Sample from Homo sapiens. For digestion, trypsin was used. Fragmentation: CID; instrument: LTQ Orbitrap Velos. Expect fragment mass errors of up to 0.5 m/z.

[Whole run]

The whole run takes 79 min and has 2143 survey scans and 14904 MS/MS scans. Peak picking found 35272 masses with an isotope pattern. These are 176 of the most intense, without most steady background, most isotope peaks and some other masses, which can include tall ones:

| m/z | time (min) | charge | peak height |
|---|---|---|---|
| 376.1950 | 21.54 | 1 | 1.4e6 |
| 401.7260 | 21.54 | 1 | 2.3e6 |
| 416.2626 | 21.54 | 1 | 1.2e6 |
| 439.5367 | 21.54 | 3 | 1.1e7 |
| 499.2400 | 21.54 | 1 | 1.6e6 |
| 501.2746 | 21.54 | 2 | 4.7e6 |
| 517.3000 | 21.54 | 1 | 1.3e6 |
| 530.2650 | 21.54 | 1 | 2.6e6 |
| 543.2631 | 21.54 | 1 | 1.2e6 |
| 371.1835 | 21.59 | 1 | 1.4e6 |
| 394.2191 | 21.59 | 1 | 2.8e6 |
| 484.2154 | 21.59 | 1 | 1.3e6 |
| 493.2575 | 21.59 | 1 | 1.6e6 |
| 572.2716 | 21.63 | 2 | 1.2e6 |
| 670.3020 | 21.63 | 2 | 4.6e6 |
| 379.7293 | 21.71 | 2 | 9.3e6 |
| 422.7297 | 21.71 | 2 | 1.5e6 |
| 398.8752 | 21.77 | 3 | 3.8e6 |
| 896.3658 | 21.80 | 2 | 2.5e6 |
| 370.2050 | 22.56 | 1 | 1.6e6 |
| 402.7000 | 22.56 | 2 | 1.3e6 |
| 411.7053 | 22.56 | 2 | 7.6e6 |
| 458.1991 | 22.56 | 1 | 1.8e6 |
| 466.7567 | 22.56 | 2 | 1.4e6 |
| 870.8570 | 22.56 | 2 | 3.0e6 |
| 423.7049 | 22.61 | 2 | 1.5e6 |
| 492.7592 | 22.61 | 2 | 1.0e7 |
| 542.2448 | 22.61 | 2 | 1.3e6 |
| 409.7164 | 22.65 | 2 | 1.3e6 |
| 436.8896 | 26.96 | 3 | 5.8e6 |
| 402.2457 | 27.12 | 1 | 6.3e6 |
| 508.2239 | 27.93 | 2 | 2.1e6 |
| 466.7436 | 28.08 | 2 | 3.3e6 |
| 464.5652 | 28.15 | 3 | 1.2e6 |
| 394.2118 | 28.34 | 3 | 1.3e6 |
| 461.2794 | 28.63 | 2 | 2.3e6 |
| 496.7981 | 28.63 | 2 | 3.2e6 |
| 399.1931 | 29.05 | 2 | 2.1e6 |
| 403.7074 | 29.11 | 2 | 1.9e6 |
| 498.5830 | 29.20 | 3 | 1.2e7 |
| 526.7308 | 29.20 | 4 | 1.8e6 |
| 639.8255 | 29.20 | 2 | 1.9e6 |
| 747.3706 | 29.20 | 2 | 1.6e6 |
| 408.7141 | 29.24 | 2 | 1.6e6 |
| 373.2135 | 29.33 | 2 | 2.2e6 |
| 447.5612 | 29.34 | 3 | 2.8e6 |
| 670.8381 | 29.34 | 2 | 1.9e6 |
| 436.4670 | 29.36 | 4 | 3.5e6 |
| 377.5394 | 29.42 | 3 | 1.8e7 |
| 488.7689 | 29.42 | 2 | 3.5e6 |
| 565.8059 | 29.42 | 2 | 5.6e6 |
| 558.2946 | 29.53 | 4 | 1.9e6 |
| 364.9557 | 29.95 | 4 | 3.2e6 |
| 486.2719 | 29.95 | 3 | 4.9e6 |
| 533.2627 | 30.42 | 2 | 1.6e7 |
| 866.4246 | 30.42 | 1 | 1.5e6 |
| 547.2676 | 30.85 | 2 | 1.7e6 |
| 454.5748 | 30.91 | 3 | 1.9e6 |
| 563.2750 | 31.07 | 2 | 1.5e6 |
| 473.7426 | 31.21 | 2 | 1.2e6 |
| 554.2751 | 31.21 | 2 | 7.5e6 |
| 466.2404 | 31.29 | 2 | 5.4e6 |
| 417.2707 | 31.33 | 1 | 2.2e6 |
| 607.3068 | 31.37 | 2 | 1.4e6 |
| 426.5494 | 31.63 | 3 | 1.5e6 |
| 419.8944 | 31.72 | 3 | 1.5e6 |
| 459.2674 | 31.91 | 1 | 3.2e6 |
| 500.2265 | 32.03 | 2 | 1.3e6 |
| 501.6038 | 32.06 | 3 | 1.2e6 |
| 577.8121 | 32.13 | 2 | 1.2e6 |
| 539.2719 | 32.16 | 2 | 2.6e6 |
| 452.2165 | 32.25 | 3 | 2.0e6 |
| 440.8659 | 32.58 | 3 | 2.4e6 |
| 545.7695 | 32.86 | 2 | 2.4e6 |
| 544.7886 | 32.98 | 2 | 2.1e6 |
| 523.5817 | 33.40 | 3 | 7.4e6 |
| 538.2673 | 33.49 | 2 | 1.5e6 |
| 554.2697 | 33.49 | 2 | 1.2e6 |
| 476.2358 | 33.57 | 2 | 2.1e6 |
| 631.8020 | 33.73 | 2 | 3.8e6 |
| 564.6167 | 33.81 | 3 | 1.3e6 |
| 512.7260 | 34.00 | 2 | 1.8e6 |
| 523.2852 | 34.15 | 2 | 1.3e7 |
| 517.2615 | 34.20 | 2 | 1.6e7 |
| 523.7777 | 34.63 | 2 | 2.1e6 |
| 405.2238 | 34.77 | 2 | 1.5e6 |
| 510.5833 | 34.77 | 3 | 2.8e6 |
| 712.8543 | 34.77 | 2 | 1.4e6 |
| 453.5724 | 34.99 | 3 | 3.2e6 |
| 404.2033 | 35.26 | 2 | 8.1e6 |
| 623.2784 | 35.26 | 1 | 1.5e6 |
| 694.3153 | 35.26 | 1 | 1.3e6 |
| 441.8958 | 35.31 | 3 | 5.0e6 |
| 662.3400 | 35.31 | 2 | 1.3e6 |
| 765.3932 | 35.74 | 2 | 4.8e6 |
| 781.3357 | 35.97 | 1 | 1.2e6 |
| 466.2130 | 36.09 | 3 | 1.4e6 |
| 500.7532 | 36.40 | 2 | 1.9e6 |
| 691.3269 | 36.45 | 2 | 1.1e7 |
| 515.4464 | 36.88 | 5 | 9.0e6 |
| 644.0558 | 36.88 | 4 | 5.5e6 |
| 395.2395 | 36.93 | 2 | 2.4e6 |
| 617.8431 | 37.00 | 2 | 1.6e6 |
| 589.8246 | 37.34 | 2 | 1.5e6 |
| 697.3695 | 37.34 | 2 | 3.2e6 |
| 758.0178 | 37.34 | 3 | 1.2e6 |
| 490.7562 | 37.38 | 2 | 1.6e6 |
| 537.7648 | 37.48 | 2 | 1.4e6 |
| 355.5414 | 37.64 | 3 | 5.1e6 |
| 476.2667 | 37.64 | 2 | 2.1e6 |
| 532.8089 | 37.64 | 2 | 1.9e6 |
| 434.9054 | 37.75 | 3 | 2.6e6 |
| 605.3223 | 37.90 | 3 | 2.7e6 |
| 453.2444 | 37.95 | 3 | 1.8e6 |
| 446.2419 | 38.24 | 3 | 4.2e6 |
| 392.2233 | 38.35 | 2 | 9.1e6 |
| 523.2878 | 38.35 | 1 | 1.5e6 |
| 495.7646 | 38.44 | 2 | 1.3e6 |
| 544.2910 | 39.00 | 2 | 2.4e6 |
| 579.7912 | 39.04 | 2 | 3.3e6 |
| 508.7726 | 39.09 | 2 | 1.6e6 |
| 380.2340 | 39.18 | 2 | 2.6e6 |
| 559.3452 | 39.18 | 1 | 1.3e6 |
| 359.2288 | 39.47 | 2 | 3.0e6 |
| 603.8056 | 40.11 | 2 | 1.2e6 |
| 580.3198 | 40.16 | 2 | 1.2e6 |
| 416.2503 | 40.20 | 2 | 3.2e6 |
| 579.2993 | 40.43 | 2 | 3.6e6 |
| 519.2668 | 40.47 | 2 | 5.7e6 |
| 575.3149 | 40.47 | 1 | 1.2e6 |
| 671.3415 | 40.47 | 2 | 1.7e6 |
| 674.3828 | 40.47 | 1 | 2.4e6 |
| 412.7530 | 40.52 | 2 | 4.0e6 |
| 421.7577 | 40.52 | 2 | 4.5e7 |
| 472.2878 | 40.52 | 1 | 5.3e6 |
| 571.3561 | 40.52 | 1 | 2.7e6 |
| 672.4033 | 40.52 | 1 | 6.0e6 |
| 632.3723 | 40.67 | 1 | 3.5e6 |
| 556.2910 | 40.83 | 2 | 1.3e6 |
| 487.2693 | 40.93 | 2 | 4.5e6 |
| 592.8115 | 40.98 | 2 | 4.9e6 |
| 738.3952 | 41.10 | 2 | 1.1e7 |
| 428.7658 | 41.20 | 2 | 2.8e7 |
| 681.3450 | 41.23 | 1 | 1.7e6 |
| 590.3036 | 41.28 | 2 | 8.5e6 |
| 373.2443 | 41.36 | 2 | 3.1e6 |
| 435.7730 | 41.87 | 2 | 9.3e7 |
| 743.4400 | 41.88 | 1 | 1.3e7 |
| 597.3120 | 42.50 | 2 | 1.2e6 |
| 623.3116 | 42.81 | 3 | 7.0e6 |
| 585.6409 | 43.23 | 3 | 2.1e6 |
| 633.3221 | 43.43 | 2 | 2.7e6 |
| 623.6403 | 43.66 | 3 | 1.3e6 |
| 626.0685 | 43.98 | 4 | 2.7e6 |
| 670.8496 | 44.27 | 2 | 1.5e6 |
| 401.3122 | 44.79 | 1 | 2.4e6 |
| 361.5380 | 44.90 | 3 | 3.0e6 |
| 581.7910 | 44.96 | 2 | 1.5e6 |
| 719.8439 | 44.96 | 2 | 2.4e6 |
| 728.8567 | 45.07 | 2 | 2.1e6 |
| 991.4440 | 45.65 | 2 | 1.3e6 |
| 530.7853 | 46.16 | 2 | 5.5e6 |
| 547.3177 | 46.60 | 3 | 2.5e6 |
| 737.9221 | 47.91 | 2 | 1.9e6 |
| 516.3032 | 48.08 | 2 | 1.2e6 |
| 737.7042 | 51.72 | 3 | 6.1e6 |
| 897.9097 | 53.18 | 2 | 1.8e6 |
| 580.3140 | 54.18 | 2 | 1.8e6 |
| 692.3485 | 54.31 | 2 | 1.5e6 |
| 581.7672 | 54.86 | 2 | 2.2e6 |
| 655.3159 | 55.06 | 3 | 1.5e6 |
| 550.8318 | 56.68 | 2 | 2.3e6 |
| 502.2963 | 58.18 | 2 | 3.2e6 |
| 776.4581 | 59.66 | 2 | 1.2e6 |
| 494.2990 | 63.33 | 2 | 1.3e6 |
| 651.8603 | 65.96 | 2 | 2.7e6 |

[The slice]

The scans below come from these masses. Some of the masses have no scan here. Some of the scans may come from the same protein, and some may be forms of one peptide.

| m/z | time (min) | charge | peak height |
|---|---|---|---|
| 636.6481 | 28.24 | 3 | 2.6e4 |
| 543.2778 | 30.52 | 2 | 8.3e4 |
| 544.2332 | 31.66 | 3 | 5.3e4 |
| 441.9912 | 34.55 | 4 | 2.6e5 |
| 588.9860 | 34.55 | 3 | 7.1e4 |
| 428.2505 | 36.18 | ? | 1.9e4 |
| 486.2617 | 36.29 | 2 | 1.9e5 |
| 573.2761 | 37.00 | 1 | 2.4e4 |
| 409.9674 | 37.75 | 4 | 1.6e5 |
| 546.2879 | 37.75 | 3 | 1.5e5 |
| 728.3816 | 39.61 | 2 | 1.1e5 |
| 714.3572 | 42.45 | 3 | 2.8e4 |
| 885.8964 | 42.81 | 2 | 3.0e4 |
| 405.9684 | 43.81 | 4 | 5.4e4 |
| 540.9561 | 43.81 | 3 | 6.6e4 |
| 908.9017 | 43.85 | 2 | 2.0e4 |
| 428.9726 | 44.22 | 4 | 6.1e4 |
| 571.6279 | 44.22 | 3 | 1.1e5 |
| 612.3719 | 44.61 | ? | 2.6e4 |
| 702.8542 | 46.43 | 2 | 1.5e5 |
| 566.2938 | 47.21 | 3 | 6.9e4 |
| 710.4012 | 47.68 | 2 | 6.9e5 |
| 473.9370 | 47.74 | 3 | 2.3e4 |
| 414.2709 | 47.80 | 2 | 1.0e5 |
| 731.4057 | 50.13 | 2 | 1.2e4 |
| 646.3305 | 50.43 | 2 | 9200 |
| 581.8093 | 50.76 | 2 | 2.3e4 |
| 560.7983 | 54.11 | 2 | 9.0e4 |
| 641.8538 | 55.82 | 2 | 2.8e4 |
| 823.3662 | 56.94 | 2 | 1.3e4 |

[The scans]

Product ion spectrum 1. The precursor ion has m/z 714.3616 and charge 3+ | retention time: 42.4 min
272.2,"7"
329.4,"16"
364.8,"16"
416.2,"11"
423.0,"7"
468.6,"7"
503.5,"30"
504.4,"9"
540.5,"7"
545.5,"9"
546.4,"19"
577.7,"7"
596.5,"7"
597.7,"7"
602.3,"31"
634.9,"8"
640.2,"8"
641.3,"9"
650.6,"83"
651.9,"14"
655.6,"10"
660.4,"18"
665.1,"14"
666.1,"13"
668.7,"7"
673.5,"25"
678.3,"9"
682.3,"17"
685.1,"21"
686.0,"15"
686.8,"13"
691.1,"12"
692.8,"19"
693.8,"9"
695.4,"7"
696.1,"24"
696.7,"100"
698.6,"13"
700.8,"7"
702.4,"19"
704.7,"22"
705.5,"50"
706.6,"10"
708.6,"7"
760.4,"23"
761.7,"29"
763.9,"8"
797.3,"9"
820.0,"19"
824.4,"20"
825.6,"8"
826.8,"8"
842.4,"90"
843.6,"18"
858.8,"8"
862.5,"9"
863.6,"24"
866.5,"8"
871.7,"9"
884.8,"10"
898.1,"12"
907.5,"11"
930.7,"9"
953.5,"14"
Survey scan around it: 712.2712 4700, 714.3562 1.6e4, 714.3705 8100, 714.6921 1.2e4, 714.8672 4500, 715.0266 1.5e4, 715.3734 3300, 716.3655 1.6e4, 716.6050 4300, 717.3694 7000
Putative IDs:
- SGPSAGSAAGVPGGTGGLSAVSSGPR | 90%
From: Proline-, glutamic acid- and leucine-rich protein 1 (PELP1, Q8IZL8)
Matched peaks: 272.2 -> y2, 329.4 -> y3 or b4, 416.2 -> y4, 503.5 -> y5, 504.4 -> y5 13C, 602.3 -> y6, 634.9 -> b17^2, 650.6 -> y15^2, 673.5 -> y7, 708.6 -> parent-H2O^3, 760.4 -> y8, 761.7 -> b20-H2O^2, 763.9 -> y18^2, 820.0 -> b21^2, 824.4 -> b11-H2O, 825.6 -> b11-H2O 13C, 842.4 -> b11, 843.6 -> b11 13C, 863.6 -> b22^2, 871.7 -> y21^2, 898.1 -> b23-H2O^2 or y22-H2O^2, 930.7 -> y10

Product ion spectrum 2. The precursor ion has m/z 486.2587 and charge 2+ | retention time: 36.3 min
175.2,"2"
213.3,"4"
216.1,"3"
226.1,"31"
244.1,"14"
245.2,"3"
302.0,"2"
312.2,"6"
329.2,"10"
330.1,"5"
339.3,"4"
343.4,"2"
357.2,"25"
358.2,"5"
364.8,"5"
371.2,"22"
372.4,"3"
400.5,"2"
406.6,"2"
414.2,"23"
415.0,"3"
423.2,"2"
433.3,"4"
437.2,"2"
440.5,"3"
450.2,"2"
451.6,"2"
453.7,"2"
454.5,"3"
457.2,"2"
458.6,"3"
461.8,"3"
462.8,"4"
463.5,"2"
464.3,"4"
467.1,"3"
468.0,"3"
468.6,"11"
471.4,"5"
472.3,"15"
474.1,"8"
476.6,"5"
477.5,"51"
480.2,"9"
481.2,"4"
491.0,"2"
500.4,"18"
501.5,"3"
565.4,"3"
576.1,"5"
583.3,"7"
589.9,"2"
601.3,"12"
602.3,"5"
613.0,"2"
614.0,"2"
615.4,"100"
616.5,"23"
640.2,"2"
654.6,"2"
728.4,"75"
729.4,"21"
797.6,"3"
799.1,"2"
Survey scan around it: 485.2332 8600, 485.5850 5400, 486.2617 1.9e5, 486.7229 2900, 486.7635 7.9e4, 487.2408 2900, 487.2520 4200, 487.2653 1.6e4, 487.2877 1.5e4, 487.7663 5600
Putative IDs:
- GSVIDEPVR | 99%
From: Proliferation marker protein Ki-67 (MKI67, P46013)
Matched peaks: 175.2 -> y1, 216.1 -> a3, 226.1 -> b3-H2O, 244.1 -> b3, 329.2 -> a4, 339.3 -> b4-H2O, 357.2 -> b4, 358.2 -> b4 13C, 371.2 -> y3, 414.2 -> y7^2, 472.3 -> b5, 477.5 -> parent-H2O^2, 500.4 -> y4, 501.5 -> y4 13C, 583.3 -> b6-H2O, 601.3 -> b6, 602.3 -> b6 13C, 615.4 -> y5, 616.5 -> y5 13C, 728.4 -> y6, 729.4 -> y6 13C

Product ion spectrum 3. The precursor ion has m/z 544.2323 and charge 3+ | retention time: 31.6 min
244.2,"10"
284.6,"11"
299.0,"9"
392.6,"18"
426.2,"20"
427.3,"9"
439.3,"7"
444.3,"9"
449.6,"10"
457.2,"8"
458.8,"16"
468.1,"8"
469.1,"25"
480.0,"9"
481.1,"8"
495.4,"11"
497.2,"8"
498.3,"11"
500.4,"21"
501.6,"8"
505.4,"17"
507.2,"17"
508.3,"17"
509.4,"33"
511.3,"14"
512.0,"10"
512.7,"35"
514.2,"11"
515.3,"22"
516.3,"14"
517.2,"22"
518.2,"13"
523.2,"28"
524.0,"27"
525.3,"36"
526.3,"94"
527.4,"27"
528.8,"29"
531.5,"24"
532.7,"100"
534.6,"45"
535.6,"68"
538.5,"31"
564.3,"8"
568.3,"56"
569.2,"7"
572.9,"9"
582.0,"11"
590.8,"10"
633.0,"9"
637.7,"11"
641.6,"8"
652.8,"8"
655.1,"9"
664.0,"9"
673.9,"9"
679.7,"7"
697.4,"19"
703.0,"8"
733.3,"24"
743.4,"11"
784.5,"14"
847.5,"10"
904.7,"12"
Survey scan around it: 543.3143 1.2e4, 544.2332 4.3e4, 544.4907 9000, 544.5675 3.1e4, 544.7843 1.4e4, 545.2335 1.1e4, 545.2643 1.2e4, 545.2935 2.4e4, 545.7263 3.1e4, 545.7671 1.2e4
Putative IDs:
- KDDSTWNSEVM(+15.99)M(+15.99)R | 99%
From: Sp110 nuclear body protein (SP110, Q9HB58)
Matched peaks: 244.2 -> b2, 392.6 -> y6^2, 469.1 -> y3, 532.7 -> b9^2, 538.5 -> parent-H2O^3, 568.3 -> y4, 569.2 -> y4 13C, 582.0 -> b10^2, 697.4 -> y5, 733.3 -> b6, 784.5 -> y6, 847.5 -> b7

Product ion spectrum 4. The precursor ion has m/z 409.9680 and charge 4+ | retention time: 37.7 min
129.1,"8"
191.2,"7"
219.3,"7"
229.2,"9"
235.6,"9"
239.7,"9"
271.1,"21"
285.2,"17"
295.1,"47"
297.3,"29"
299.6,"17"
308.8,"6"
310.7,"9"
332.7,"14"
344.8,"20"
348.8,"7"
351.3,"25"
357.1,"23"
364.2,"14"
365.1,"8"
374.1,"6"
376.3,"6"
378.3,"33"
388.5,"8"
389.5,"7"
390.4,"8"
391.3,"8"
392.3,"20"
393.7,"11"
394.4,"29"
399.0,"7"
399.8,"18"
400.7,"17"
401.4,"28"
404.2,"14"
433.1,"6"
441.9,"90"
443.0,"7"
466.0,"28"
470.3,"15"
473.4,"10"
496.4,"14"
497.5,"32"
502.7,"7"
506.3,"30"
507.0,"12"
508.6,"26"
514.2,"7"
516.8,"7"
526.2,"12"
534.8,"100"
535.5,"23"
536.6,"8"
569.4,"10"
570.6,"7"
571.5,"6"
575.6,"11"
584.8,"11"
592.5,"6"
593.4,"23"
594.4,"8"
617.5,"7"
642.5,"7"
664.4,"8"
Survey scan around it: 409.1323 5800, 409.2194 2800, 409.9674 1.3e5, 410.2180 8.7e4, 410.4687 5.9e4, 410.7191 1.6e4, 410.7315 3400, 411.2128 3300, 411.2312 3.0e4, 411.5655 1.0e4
Putative IDs:
- LKLDVGEAM(+15.99)APPSHR | 99%
From: Proline-, glutamic acid- and leucine-rich protein 1 (PELP1, Q8IZL8)
Matched peaks: 295.1 -> y8^3, 378.3 -> b7^2, 441.9 -> y8^2, 470.3 -> b4, 496.4 -> y4, 497.5 -> y9-H2O^2, 506.3 -> y9^2, 534.8 -> y10^2, 569.4 -> b5, 593.4 -> y5, 594.4 -> y5 13C, 664.4 -> y6

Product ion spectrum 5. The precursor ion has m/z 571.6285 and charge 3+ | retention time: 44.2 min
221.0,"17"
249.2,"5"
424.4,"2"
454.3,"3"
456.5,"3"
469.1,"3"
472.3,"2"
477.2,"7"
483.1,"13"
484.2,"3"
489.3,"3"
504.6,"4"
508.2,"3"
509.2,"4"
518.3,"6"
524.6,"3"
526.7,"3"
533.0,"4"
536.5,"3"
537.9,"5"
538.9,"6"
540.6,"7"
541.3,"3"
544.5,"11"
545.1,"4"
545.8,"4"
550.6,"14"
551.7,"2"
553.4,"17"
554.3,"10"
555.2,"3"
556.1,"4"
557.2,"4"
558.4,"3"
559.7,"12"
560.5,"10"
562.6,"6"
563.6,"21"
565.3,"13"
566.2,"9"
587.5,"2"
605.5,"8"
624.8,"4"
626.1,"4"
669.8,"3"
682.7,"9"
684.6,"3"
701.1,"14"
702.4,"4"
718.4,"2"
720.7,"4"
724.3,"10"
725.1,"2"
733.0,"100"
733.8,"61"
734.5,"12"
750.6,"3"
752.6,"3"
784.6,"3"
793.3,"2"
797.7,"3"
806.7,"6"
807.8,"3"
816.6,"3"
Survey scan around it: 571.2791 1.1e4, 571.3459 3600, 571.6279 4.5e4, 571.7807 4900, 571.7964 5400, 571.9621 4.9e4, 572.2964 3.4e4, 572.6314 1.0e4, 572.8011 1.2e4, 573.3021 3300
Putative IDs:
- TFTDHVM(+15.99)LFTQTKK | 99%
From: Probable ATP-dependent RNA helicase DDX27 (DDX27, Q96GQ7)
Matched peaks: 221.0 -> a2, 249.2 -> b2, 682.7 -> y11^2, 701.1 -> b6, 724.3 -> y12-NH3^2 or y12-H2O^2, 733.0 -> y12^2, 734.5 -> y6-H2O, 752.6 -> y6

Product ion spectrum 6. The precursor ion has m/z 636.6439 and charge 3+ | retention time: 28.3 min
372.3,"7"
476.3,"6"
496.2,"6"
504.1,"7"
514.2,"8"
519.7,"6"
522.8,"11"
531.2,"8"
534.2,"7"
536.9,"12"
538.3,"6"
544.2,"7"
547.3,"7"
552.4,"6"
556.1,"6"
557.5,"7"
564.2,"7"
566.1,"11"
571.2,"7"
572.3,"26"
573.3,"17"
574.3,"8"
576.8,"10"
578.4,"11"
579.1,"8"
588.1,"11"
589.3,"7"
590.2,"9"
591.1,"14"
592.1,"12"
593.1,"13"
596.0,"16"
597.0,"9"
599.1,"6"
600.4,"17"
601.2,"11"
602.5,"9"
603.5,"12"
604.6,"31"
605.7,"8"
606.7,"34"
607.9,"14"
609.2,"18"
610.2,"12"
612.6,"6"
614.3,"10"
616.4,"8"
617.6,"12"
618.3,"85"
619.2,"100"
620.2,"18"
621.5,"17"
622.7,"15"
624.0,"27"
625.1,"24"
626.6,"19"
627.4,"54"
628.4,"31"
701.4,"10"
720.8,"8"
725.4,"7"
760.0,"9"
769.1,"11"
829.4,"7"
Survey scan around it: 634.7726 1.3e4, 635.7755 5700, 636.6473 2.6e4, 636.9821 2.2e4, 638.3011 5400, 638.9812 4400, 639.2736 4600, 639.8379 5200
Putative IDs:
- M(+15.99)KTPVQYSQQQNSPQK | 90%
From: Proliferation marker protein Ki-67 (MKI67, P46013)
Matched peaks: 372.3 -> y3, 476.3 -> b8^2, 522.8 -> y9^2, 604.6 -> y10^2 or b10^2, 701.4 -> y6 or b6, 725.4 -> b12^2, 769.1 -> b13^2, 829.4 -> y7

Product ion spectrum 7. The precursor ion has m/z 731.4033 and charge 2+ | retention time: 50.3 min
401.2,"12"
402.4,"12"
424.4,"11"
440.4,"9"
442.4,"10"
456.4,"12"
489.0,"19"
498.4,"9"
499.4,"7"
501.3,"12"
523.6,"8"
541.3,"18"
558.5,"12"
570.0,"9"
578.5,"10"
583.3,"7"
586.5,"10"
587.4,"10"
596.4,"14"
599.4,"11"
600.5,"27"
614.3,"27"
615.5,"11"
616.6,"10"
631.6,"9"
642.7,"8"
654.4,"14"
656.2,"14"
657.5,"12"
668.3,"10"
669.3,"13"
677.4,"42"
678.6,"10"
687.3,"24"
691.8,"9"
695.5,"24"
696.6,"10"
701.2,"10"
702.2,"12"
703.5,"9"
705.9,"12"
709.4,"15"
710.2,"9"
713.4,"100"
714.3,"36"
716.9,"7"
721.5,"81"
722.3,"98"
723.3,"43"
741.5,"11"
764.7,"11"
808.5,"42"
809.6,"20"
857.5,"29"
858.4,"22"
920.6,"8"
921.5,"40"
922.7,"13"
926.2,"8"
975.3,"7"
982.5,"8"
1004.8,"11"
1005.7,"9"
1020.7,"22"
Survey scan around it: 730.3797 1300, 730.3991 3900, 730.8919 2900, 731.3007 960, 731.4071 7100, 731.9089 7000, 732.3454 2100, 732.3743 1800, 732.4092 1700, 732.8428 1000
Putative IDs: unassigned

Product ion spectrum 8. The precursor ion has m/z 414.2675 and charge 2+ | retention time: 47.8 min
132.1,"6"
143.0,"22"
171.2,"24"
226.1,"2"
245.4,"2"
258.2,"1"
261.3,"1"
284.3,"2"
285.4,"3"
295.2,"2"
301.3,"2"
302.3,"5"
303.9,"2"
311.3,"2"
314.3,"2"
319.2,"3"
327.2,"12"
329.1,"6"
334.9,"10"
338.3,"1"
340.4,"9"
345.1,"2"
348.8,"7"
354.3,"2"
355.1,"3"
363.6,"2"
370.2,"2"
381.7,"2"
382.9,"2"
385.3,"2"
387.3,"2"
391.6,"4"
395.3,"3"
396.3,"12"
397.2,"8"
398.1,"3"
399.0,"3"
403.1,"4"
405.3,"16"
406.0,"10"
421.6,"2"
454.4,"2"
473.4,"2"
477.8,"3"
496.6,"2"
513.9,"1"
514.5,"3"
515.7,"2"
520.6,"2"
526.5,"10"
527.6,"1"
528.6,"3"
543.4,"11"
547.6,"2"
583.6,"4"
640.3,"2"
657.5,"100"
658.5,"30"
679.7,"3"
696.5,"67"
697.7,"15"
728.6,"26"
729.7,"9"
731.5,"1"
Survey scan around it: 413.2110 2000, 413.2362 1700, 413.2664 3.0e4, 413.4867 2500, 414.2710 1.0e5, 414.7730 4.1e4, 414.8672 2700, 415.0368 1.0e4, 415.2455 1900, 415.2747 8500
Putative IDs:
- VANKIGII | 99%
From: Large ribosomal subunit protein uL23 (RPL23A, P62750)
Matched peaks: 132.1 -> y1, 171.2 -> b2, 302.3 -> y3, 395.3 -> b4-H2O, 396.3 -> b4-NH3, 405.3 -> parent-H2O^2, 526.5 -> b5 or y5-NH3, 543.4 -> y5, 583.6 -> b6, 657.5 -> y6, 658.5 -> y6 13C, 696.5 -> b7, 697.7 -> b7 13C, 728.6 -> y7, 729.7 -> y7 13C

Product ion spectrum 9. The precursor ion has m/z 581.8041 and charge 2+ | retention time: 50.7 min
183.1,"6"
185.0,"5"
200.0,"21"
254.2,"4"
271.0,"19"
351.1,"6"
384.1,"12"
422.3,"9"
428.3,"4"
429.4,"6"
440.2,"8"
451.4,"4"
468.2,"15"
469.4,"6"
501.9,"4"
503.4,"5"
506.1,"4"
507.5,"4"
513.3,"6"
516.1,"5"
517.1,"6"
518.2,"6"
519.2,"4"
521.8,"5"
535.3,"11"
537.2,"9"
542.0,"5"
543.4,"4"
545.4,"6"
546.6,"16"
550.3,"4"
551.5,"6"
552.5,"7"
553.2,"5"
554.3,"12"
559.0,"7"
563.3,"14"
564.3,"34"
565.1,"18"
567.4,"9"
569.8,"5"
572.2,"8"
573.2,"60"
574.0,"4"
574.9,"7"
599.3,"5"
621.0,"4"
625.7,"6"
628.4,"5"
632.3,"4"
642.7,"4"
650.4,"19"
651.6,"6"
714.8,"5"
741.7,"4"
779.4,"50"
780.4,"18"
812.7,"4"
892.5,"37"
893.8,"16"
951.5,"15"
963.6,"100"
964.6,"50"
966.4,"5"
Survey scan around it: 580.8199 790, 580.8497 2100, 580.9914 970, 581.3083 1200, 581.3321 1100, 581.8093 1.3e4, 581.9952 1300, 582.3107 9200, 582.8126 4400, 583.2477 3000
Putative IDs:
- AQALEDLAGFK | 50%
- AQAIEDLAGFK | 50%
From: Proliferation marker protein Ki-67 (MKI67, P46013)
Matched peaks (top candidate): 183.1 -> b2-NH3, 200.0 -> b2, 254.2 -> b3-NH3, 271.0 -> b3, 384.1 -> b4, 422.3 -> y4, 513.3 -> b5, 535.3 -> y5, 546.6 -> y10^2, 573.2 -> parent-H2O^2, 628.4 -> b6, 632.3 -> y6-H2O, 650.4 -> y6, 779.4 -> y7, 780.4 -> y7 13C, 892.5 -> y8, 963.6 -> y9, 964.6 -> y9 13C

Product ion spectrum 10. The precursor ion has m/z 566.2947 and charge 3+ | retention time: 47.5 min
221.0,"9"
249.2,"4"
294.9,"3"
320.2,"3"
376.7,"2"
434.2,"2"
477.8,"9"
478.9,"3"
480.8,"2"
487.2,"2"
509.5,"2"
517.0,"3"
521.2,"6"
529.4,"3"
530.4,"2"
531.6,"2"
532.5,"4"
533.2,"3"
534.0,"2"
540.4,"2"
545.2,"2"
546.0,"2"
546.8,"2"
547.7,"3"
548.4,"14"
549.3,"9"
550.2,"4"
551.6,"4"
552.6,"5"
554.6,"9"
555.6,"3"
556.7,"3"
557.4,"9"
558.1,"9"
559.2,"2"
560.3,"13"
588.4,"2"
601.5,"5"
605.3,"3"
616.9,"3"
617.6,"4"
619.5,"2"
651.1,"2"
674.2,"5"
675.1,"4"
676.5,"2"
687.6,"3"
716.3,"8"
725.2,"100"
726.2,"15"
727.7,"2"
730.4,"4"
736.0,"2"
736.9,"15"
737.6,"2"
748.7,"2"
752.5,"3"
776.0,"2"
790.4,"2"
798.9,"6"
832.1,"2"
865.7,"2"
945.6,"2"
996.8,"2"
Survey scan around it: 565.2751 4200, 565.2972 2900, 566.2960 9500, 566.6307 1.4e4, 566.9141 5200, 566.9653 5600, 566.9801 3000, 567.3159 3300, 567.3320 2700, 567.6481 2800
Compared with scan 5, this peptide measures about 16.00 Da lighter. The peaks in common include that scan's b2 and y6. Moved by the same mass, divided by the ion's charge: that scan's y12^2 to 725.2.
Putative IDs:
- TFTDHVMLFTQTKK | 99%
From: Probable ATP-dependent RNA helicase DDX27 (DDX27, Q96GQ7)
Matched peaks: 221.0 -> a2, 249.2 -> b2, 477.8 -> y12-H2O^3, 548.4 -> y9^2, 560.3 -> parent-H2O^3, 605.3 -> y5, 616.9 -> y10^2, 725.2 -> y12^2, 752.5 -> y6, 865.7 -> y7, 945.6 -> b8

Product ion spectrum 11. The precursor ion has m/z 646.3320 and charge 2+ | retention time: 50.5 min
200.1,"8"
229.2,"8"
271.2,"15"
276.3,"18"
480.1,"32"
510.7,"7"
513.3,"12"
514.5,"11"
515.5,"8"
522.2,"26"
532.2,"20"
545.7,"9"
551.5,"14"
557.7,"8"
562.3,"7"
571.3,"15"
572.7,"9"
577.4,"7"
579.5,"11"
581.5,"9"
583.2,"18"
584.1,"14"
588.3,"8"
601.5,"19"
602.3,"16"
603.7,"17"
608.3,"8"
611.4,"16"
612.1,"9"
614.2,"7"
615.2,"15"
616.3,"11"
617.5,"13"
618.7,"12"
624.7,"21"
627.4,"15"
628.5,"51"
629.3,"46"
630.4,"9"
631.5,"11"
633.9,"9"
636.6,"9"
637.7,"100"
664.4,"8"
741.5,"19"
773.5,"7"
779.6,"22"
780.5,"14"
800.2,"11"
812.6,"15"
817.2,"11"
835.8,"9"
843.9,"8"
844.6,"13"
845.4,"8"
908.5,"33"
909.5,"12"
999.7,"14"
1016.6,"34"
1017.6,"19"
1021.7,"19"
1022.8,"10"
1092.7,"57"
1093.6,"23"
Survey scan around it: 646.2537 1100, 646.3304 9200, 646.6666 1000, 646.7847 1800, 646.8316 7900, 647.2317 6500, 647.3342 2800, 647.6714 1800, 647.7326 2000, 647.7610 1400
Putative IDs:
- AQALEDLAGFKE | 99%
From: Proliferation marker protein Ki-67 (MKI67, P46013)
Matched peaks: 200.1 -> b2, 271.2 -> b3, 276.3 -> y2, 480.1 -> y4, 513.3 -> b5, 551.5 -> y5, 628.5 -> b6, 637.7 -> parent-H2O^2, 664.4 -> y6, 741.5 -> b7, 779.6 -> y7, 780.5 -> y7 13C, 812.6 -> b8, 908.5 -> y8, 909.5 -> y8 13C, 1016.6 -> b10, 1017.6 -> b10 13C, 1021.7 -> y9, 1022.8 -> y9 13C, 1092.7 -> y10, 1093.6 -> y10 13C

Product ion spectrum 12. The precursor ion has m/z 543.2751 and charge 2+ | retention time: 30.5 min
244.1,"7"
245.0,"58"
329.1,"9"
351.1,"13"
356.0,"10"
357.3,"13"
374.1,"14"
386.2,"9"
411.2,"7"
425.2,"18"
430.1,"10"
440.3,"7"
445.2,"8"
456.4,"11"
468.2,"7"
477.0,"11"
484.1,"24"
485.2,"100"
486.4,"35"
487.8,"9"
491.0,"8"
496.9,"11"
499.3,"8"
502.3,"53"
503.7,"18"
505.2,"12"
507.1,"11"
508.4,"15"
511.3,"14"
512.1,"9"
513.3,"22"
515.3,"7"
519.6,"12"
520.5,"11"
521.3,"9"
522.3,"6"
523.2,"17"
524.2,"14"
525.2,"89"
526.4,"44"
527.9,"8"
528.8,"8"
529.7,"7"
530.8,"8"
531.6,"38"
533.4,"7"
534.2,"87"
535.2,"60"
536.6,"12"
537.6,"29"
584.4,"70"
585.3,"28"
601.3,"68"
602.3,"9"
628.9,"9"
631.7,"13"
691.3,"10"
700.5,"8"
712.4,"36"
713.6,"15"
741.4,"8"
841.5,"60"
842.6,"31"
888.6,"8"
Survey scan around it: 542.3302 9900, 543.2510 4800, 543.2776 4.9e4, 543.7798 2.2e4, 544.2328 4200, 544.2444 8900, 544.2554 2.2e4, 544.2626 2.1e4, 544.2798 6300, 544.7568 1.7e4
Putative IDs:
- GKEAVVQEPE | 99%
From: Probable ATP-dependent RNA helicase DDX27 (DDX27, Q96GQ7)
Matched peaks: 245.0 -> y2, 374.1 -> y3, 386.2 -> b4, 468.2 -> b5-NH3, 485.2 -> b5, 486.4 -> b5 13C, 502.3 -> y4, 534.2 -> parent-H2O^2, 584.4 -> b6, 585.3 -> b6 13C, 601.3 -> y5, 602.3 -> y5 13C, 712.4 -> b7, 713.6 -> b7 13C, 841.5 -> b8, 842.6 -> b8 13C

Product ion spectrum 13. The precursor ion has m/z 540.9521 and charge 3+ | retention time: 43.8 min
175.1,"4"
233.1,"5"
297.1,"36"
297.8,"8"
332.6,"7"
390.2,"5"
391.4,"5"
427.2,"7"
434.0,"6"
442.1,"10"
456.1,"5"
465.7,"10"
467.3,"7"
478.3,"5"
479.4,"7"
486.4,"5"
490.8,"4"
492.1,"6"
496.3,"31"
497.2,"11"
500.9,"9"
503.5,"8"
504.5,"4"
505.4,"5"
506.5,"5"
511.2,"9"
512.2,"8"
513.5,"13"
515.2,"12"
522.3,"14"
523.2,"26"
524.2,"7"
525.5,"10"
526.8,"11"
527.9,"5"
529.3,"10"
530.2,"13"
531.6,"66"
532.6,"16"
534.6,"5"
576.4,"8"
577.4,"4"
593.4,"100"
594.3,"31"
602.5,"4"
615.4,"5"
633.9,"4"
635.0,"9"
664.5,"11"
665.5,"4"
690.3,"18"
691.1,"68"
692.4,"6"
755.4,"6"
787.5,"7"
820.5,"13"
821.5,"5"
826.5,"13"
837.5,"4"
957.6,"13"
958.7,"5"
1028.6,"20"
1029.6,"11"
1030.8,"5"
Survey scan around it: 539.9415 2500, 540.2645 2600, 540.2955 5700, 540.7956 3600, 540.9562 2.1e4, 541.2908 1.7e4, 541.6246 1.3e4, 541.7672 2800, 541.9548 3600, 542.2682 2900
Compared with scan 4, the neutral mass is about 16.01 Da lighter. Recurring here: that scan's y4, y5 and y6. Moved by the same mass, divided by the ion's charge: that scan's y10^2 to 526.8.
Putative IDs:
- LKLDVGEAMAPPSHR | 99%
From: Proline-, glutamic acid- and leucine-rich protein 1 (PELP1, Q8IZL8)
Matched peaks: 297.1 -> y5^2, 478.3 -> y4-H2O, 496.3 -> y4, 497.2 -> y4 13C, 503.5 -> y14^3, 515.2 -> b10^2, 526.8 -> y10^2, 593.4 -> y5, 594.3 -> y5 13C, 633.9 -> y12^2, 664.5 -> y6, 665.5 -> y6 13C, 690.3 -> y13^2, 755.4 -> b7, 826.5 -> b8, 957.6 -> b9, 958.7 -> b9 13C, 1028.6 -> b10, 1029.6 -> b10 13C

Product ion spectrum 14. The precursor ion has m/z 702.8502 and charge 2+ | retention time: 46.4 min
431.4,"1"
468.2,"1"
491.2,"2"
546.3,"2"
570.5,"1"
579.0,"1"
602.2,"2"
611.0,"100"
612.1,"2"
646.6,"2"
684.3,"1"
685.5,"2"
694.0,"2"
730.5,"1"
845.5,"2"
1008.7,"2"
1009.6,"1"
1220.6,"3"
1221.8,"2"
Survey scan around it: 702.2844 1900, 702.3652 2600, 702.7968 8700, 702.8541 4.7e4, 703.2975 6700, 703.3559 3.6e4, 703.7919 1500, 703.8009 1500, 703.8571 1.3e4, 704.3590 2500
Putative IDs:
- LAPDYDALDVANK | 99%
From: Large ribosomal subunit protein uL23 (RPL23A, P62750)
Matched peaks: 431.4 -> y4, 546.3 -> y5, 611.0 -> y11^2, 646.6 -> y12^2, 1220.6 -> y11

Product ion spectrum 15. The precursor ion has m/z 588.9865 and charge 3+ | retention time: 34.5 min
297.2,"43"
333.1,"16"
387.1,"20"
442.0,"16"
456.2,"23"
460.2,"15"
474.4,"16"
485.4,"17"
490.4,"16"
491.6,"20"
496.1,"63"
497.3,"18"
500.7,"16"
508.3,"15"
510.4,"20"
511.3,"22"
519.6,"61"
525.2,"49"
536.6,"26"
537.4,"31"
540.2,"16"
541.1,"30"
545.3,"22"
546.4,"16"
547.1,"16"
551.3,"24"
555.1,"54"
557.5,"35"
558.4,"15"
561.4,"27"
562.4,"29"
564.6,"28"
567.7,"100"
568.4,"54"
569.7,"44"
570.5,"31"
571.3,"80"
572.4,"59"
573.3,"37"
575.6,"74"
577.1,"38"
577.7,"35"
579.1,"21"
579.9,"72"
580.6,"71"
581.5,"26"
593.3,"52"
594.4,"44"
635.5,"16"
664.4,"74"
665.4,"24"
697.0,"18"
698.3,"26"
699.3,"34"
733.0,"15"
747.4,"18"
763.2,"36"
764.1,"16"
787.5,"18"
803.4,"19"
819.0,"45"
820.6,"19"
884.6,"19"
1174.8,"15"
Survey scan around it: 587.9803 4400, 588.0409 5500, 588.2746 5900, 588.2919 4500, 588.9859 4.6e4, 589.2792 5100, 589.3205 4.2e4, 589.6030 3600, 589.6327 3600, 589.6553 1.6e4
Against scan 4, this peptide measures about 128.09 Da heavier. Shared peaks include scan 4's y4, y5, y6 and y8^2.
Putative IDs:
- KLKLDVGEAM(+15.99)APPSHR | 90%
From: Proline-, glutamic acid- and leucine-rich protein 1 (PELP1, Q8IZL8)
Matched peaks: 297.2 -> y5^2, 442.0 -> y8^2, 496.1 -> y4, 497.3 -> y4 13C, 551.3 -> b10^2, 593.3 -> y5, 635.5 -> b12^2, 664.4 -> y6, 665.4 -> y6 13C, 698.3 -> y13^2, 819.0 -> y15^2

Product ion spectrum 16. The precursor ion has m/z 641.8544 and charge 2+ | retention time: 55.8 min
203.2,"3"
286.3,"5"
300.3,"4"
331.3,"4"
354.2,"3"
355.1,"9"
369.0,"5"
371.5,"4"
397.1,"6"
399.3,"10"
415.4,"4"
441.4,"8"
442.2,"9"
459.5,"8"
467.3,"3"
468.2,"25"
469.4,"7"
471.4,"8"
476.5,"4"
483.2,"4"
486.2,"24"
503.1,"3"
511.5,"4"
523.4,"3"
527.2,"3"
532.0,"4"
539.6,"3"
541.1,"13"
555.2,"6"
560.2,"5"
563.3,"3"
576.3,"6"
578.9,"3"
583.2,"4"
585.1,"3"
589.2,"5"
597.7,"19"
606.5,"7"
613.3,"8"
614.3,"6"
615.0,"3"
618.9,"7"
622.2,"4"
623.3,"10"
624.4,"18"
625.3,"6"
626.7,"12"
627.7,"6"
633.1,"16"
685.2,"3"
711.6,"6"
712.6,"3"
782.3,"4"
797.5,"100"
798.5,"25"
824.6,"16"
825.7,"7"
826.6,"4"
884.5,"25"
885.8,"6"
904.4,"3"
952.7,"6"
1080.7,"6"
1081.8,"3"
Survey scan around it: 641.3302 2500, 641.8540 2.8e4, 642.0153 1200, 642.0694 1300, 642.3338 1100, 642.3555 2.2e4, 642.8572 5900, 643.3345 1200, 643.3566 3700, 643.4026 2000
Putative IDs:
- VDALSPQLQQLA | 99%
From: Proline-, glutamic acid- and leucine-rich protein 1 (PELP1, Q8IZL8)
Matched peaks: 203.2 -> y2, 286.3 -> b3, 331.3 -> y3, 399.3 -> b4, 441.4 -> y4-H2O, 442.2 -> y4-NH3, 459.5 -> y4, 468.2 -> b5-H2O, 469.4 -> b5-H2O 13C, 486.2 -> b5, 633.1 -> parent-H2O^2, 797.5 -> y7, 798.5 -> y7 13C, 824.6 -> b8, 825.7 -> b8 13C, 884.5 -> y8, 952.7 -> b9, 1080.7 -> b10, 1081.8 -> b10 13C

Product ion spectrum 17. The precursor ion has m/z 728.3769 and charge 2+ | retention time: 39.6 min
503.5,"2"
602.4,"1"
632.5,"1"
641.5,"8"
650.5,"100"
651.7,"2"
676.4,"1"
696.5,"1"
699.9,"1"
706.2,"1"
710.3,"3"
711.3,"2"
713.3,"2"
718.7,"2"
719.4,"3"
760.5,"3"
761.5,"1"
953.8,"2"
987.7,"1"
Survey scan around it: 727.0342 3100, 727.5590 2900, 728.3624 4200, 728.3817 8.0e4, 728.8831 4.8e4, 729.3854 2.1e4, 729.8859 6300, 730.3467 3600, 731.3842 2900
Putative IDs:
- GVPGGTGGLSAVSSGPR | 90%
From: Proline-, glutamic acid- and leucine-rich protein 1 (PELP1, Q8IZL8)
Matched peaks: 641.5 -> y15-H2O^2, 650.5 -> y15^2, 719.4 -> parent-H2O^2, 760.5 -> y8, 761.5 -> y8 13C

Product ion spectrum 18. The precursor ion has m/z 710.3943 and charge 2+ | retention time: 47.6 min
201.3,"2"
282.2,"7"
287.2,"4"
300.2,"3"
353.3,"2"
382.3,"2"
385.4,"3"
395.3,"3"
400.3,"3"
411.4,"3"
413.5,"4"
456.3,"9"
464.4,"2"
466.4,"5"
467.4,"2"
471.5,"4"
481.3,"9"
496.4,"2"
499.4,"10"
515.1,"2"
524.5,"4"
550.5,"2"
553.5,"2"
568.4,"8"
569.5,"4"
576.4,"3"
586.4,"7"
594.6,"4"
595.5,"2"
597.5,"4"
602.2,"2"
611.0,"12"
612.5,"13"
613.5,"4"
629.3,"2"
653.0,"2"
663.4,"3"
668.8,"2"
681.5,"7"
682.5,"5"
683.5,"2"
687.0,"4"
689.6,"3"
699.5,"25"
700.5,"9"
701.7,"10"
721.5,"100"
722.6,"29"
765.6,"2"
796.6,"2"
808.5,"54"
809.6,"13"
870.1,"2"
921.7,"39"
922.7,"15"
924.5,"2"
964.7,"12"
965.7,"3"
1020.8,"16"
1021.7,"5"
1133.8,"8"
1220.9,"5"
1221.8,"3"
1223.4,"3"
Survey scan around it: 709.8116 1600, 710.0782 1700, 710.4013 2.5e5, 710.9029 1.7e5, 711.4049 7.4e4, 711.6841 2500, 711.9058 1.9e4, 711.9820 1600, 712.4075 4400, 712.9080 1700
Putative IDs:
- AQSLVISPPAPSPR | 99%
From: Proliferation marker protein Ki-67 (MKI67, P46013)
Matched peaks: 287.2 -> b3, 382.3 -> b4-H2O, 400.3 -> b4, 456.3 -> y4, 471.5 -> a5, 481.3 -> b5-H2O, 499.4 -> b5, 594.6 -> b6-H2O, 611.0 -> y12^2, 612.5 -> b6, 613.5 -> b6 13C, 681.5 -> b7-H2O, 699.5 -> b7, 700.5 -> b7 13C, 701.7 -> parent-H2O^2, 721.5 -> y7, 722.6 -> y7 13C, 796.6 -> b8, 808.5 -> y8, 809.6 -> y8 13C, 921.7 -> y9, 922.7 -> y9 13C, 964.7 -> b10, 965.7 -> b10 13C, 1020.8 -> y10, 1021.7 -> y10 13C, 1133.8 -> y11, 1220.9 -> y12, 1221.8 -> y12 13C

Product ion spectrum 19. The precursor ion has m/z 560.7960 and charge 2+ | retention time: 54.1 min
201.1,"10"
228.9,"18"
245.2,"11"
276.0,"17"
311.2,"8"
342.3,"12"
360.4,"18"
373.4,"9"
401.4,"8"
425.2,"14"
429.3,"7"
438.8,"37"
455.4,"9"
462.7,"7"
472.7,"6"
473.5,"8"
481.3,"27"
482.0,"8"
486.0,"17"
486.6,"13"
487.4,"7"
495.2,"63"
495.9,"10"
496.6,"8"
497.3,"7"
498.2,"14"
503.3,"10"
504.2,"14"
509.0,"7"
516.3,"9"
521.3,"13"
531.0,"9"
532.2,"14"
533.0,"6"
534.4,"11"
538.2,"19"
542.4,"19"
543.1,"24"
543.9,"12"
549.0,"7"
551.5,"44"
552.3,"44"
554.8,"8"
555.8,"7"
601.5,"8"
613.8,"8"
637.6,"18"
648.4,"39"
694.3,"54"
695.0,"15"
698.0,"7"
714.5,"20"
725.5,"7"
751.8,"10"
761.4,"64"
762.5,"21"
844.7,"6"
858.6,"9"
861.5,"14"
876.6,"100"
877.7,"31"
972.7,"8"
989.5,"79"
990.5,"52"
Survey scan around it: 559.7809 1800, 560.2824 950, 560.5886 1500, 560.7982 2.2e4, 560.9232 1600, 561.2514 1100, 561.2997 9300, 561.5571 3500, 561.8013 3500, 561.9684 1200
Putative IDs:
- FKDEQIDIL | 99%
From: Probable ATP-dependent RNA helicase DDX27 (DDX27, Q96GQ7)
Matched peaks: 245.2 -> y2, 276.0 -> b2, 342.3 -> y3-H2O, 360.4 -> y3, 438.8 -> b7^2, 455.4 -> y4-H2O, 473.5 -> y4, 503.3 -> b4-NH3, 551.5 -> parent-H2O^2, 601.5 -> y5, 648.4 -> b5, 761.4 -> b6, 762.5 -> b6 13C, 858.6 -> b7-H2O, 876.6 -> b7, 877.7 -> b7 13C, 972.7 -> b8-NH3, 989.5 -> b8, 990.5 -> b8 13C

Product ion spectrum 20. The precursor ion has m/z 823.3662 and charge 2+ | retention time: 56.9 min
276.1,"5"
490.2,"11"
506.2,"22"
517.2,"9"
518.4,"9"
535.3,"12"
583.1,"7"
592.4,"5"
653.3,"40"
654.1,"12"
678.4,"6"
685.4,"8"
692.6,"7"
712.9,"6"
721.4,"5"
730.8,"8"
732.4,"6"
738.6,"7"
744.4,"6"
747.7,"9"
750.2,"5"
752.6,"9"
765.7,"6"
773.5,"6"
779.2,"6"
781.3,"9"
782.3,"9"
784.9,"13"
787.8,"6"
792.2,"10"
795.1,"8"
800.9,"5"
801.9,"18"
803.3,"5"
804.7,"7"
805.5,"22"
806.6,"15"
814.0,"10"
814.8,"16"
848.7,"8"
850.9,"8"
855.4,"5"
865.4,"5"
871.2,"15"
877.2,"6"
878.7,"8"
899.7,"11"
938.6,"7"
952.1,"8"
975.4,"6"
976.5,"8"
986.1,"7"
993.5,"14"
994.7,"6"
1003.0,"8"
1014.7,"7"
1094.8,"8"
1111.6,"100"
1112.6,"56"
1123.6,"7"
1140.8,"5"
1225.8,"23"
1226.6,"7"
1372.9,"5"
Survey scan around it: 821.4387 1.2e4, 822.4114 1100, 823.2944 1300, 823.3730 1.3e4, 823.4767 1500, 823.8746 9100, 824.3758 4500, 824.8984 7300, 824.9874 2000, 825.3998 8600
Putative IDs:
- SADFNPDFVFTEKE | 99%
From: Probable ATP-dependent RNA helicase DDX27 (DDX27, Q96GQ7)
Matched peaks: 276.1 -> y2, 506.2 -> y4, 517.2 -> b5-H2O, 535.3 -> b5, 653.3 -> y5, 654.1 -> y5 13C, 752.6 -> y6, 899.7 -> y7, 975.4 -> b9-H2O, 976.5 -> b9-NH3, 993.5 -> b9, 994.7 -> b9 13C, 1014.7 -> y8, 1111.6 -> y9, 1112.6 -> y9 13C, 1123.6 -> b10-NH3, 1140.8 -> b10, 1225.8 -> y10, 1372.9 -> y11

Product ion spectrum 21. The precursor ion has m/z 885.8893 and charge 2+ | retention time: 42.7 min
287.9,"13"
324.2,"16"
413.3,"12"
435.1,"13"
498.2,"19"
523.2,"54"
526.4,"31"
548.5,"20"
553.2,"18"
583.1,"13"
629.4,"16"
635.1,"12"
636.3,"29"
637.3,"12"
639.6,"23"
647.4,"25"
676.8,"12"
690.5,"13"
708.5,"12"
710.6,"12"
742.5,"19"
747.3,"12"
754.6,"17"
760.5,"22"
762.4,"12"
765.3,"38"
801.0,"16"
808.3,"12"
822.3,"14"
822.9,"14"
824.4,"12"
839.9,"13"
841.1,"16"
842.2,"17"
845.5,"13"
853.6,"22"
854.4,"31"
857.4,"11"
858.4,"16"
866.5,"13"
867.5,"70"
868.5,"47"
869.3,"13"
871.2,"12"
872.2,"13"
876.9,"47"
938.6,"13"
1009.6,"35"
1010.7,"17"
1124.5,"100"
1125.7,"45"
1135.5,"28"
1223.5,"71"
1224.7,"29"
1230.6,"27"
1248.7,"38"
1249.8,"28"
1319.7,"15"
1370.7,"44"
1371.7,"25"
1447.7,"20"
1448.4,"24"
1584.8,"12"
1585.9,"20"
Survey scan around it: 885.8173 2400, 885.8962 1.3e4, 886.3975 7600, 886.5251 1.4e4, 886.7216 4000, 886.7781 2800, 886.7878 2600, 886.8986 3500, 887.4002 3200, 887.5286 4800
Putative IDs:
- ASEIM(+15.99)VDDEELAQHPA | 99%
From: pre-rRNA 2'-O-ribose RNA methyltransferase FTSJ3 (FTSJ3, Q8IY81)
Matched peaks: 287.9 -> b3, 324.2 -> y3, 523.2 -> y5, 548.5 -> b5, 629.4 -> b6-H2O, 636.3 -> y6, 637.3 -> y6 13C, 647.4 -> b6, 742.5 -> y13^2, 747.3 -> y7-H2O, 762.4 -> b7, 765.3 -> y7, 876.9 -> parent-H2O^2, 1009.6 -> y9, 1010.7 -> y9 13C, 1124.5 -> y10, 1125.7 -> y10 13C, 1135.5 -> b10, 1223.5 -> y11, 1224.7 -> y11 13C, 1230.6 -> b11-H2O, 1248.7 -> b11, 1249.8 -> b11 13C, 1319.7 -> b12, 1370.7 -> y12, 1371.7 -> y12 13C, 1447.7 -> b13, 1584.8 -> b14

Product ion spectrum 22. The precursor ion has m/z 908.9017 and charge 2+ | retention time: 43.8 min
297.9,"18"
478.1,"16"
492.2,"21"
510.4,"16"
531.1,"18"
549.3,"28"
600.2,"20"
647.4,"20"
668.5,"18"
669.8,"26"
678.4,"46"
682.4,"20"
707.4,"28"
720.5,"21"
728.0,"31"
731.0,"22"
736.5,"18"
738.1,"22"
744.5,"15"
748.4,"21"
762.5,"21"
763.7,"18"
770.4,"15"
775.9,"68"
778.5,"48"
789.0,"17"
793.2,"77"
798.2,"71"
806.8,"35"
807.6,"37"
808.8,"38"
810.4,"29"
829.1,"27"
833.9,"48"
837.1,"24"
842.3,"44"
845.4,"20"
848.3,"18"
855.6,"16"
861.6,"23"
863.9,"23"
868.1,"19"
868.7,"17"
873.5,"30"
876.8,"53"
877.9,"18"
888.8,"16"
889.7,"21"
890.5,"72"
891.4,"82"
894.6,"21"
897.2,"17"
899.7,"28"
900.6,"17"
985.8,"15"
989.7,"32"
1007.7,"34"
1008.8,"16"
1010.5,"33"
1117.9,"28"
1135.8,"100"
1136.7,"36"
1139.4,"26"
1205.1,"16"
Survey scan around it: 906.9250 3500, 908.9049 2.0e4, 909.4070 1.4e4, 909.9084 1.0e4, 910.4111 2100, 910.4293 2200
Putative IDs:
- GHQLLEEVTQGDM(+15.99)SAAD | 99%
From: pre-rRNA 2'-O-ribose RNA methyltransferase FTSJ3 (FTSJ3, Q8IY81)
Matched peaks: 510.4 -> y5, 549.3 -> b5, 678.4 -> b6, 682.4 -> y7, 728.0 -> b13^2, 807.6 -> b7, 810.4 -> y8, 989.7 -> b9-H2O, 1007.7 -> b9, 1008.8 -> b9 13C, 1010.5 -> y10, 1135.8 -> b10, 1136.7 -> b10 13C, 1139.4 -> y11

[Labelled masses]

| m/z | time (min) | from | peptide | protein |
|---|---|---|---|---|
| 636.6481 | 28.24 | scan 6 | M(+15.99)KTPVQYSQQQNSPQK | MKI67 |
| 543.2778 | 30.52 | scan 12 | GKEAVVQEPE | DDX27 |
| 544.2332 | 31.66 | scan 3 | KDDSTWNSEVM(+15.99)M(+15.99)R | SP110 |
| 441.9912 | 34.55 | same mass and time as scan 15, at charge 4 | KLKLDVGEAM(+15.99)APPSHR | PELP1 |
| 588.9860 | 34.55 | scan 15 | KLKLDVGEAM(+15.99)APPSHR | PELP1 |
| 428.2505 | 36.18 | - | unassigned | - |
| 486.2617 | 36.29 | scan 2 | GSVIDEPVR | MKI67 |
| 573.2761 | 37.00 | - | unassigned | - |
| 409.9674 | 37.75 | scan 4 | LKLDVGEAM(+15.99)APPSHR | PELP1 |
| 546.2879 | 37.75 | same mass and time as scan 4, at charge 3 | LKLDVGEAM(+15.99)APPSHR | PELP1 |
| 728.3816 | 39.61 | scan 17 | GVPGGTGGLSAVSSGPR | PELP1 |
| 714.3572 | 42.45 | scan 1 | SGPSAGSAAGVPGGTGGLSAVSSGPR | PELP1 |
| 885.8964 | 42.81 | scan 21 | ASEIM(+15.99)VDDEELAQHPA | FTSJ3 |
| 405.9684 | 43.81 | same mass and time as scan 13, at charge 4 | LKLDVGEAMAPPSHR | PELP1 |
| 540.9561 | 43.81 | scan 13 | LKLDVGEAMAPPSHR | PELP1 |
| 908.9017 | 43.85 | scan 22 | GHQLLEEVTQGDM(+15.99)SAAD | FTSJ3 |
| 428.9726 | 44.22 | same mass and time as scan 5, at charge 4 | TFTDHVM(+15.99)LFTQTKK | DDX27 |
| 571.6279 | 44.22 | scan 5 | TFTDHVM(+15.99)LFTQTKK | DDX27 |
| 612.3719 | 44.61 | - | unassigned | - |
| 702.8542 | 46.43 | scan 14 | LAPDYDALDVANK | RPL23A |
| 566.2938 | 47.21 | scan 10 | TFTDHVMLFTQTKK | DDX27 |
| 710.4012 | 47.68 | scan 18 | AQSLVISPPAPSPR | MKI67 |
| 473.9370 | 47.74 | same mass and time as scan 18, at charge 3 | AQSLVISPPAPSPR | MKI67 |
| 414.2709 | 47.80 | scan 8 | VANKIGII | RPL23A |
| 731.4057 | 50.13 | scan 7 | unassigned | - |
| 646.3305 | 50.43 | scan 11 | AQALEDLAGFKE | MKI67 |
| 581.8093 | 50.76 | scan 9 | AQALEDLAGFK (I or L uncertain) | MKI67 |
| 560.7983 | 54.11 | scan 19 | FKDEQIDIL | DDX27 |
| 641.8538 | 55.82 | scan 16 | VDALSPQLQQLA | PELP1 |
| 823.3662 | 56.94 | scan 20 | SADFNPDFVFTEKE | DDX27 |

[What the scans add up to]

- Scans 1, 4, 13, 15, 16 and 17: 5 peptides of Proline-, glutamic acid- and leucine-rich protein 1 (PELP1, Q8IZL8). These scans cover residues 7-32, 225-236 and 496-511 of its 1130 residues.
- Scans 2, 6, 9, 11 and 18: 5 peptides of Proliferation marker protein Ki-67 (MKI67, P46013). These scans cover residues 73-81, 345-360, 573-586 and 1218-1229 of its 3256 residues.
- Scans 5, 10, 12, 19 and 20: 4 peptides of Probable ATP-dependent RNA helicase DDX27 (DDX27, Q96GQ7). These scans cover residues 48-61, 430-443, 478-486 and 609-618 of its 765 residues.
- Scans 8 and 14: 2 peptides of Large ribosomal subunit protein uL23 (RPL23A, P62750). These scans cover residues 140-156 of its 156 residues.
- Scans 21 and 22: 2 peptides of pre-rRNA 2'-O-ribose RNA methyltransferase FTSJ3 (FTSJ3, Q8IY81). These scans cover residues 270-285 and 428-444 of its 847 residues.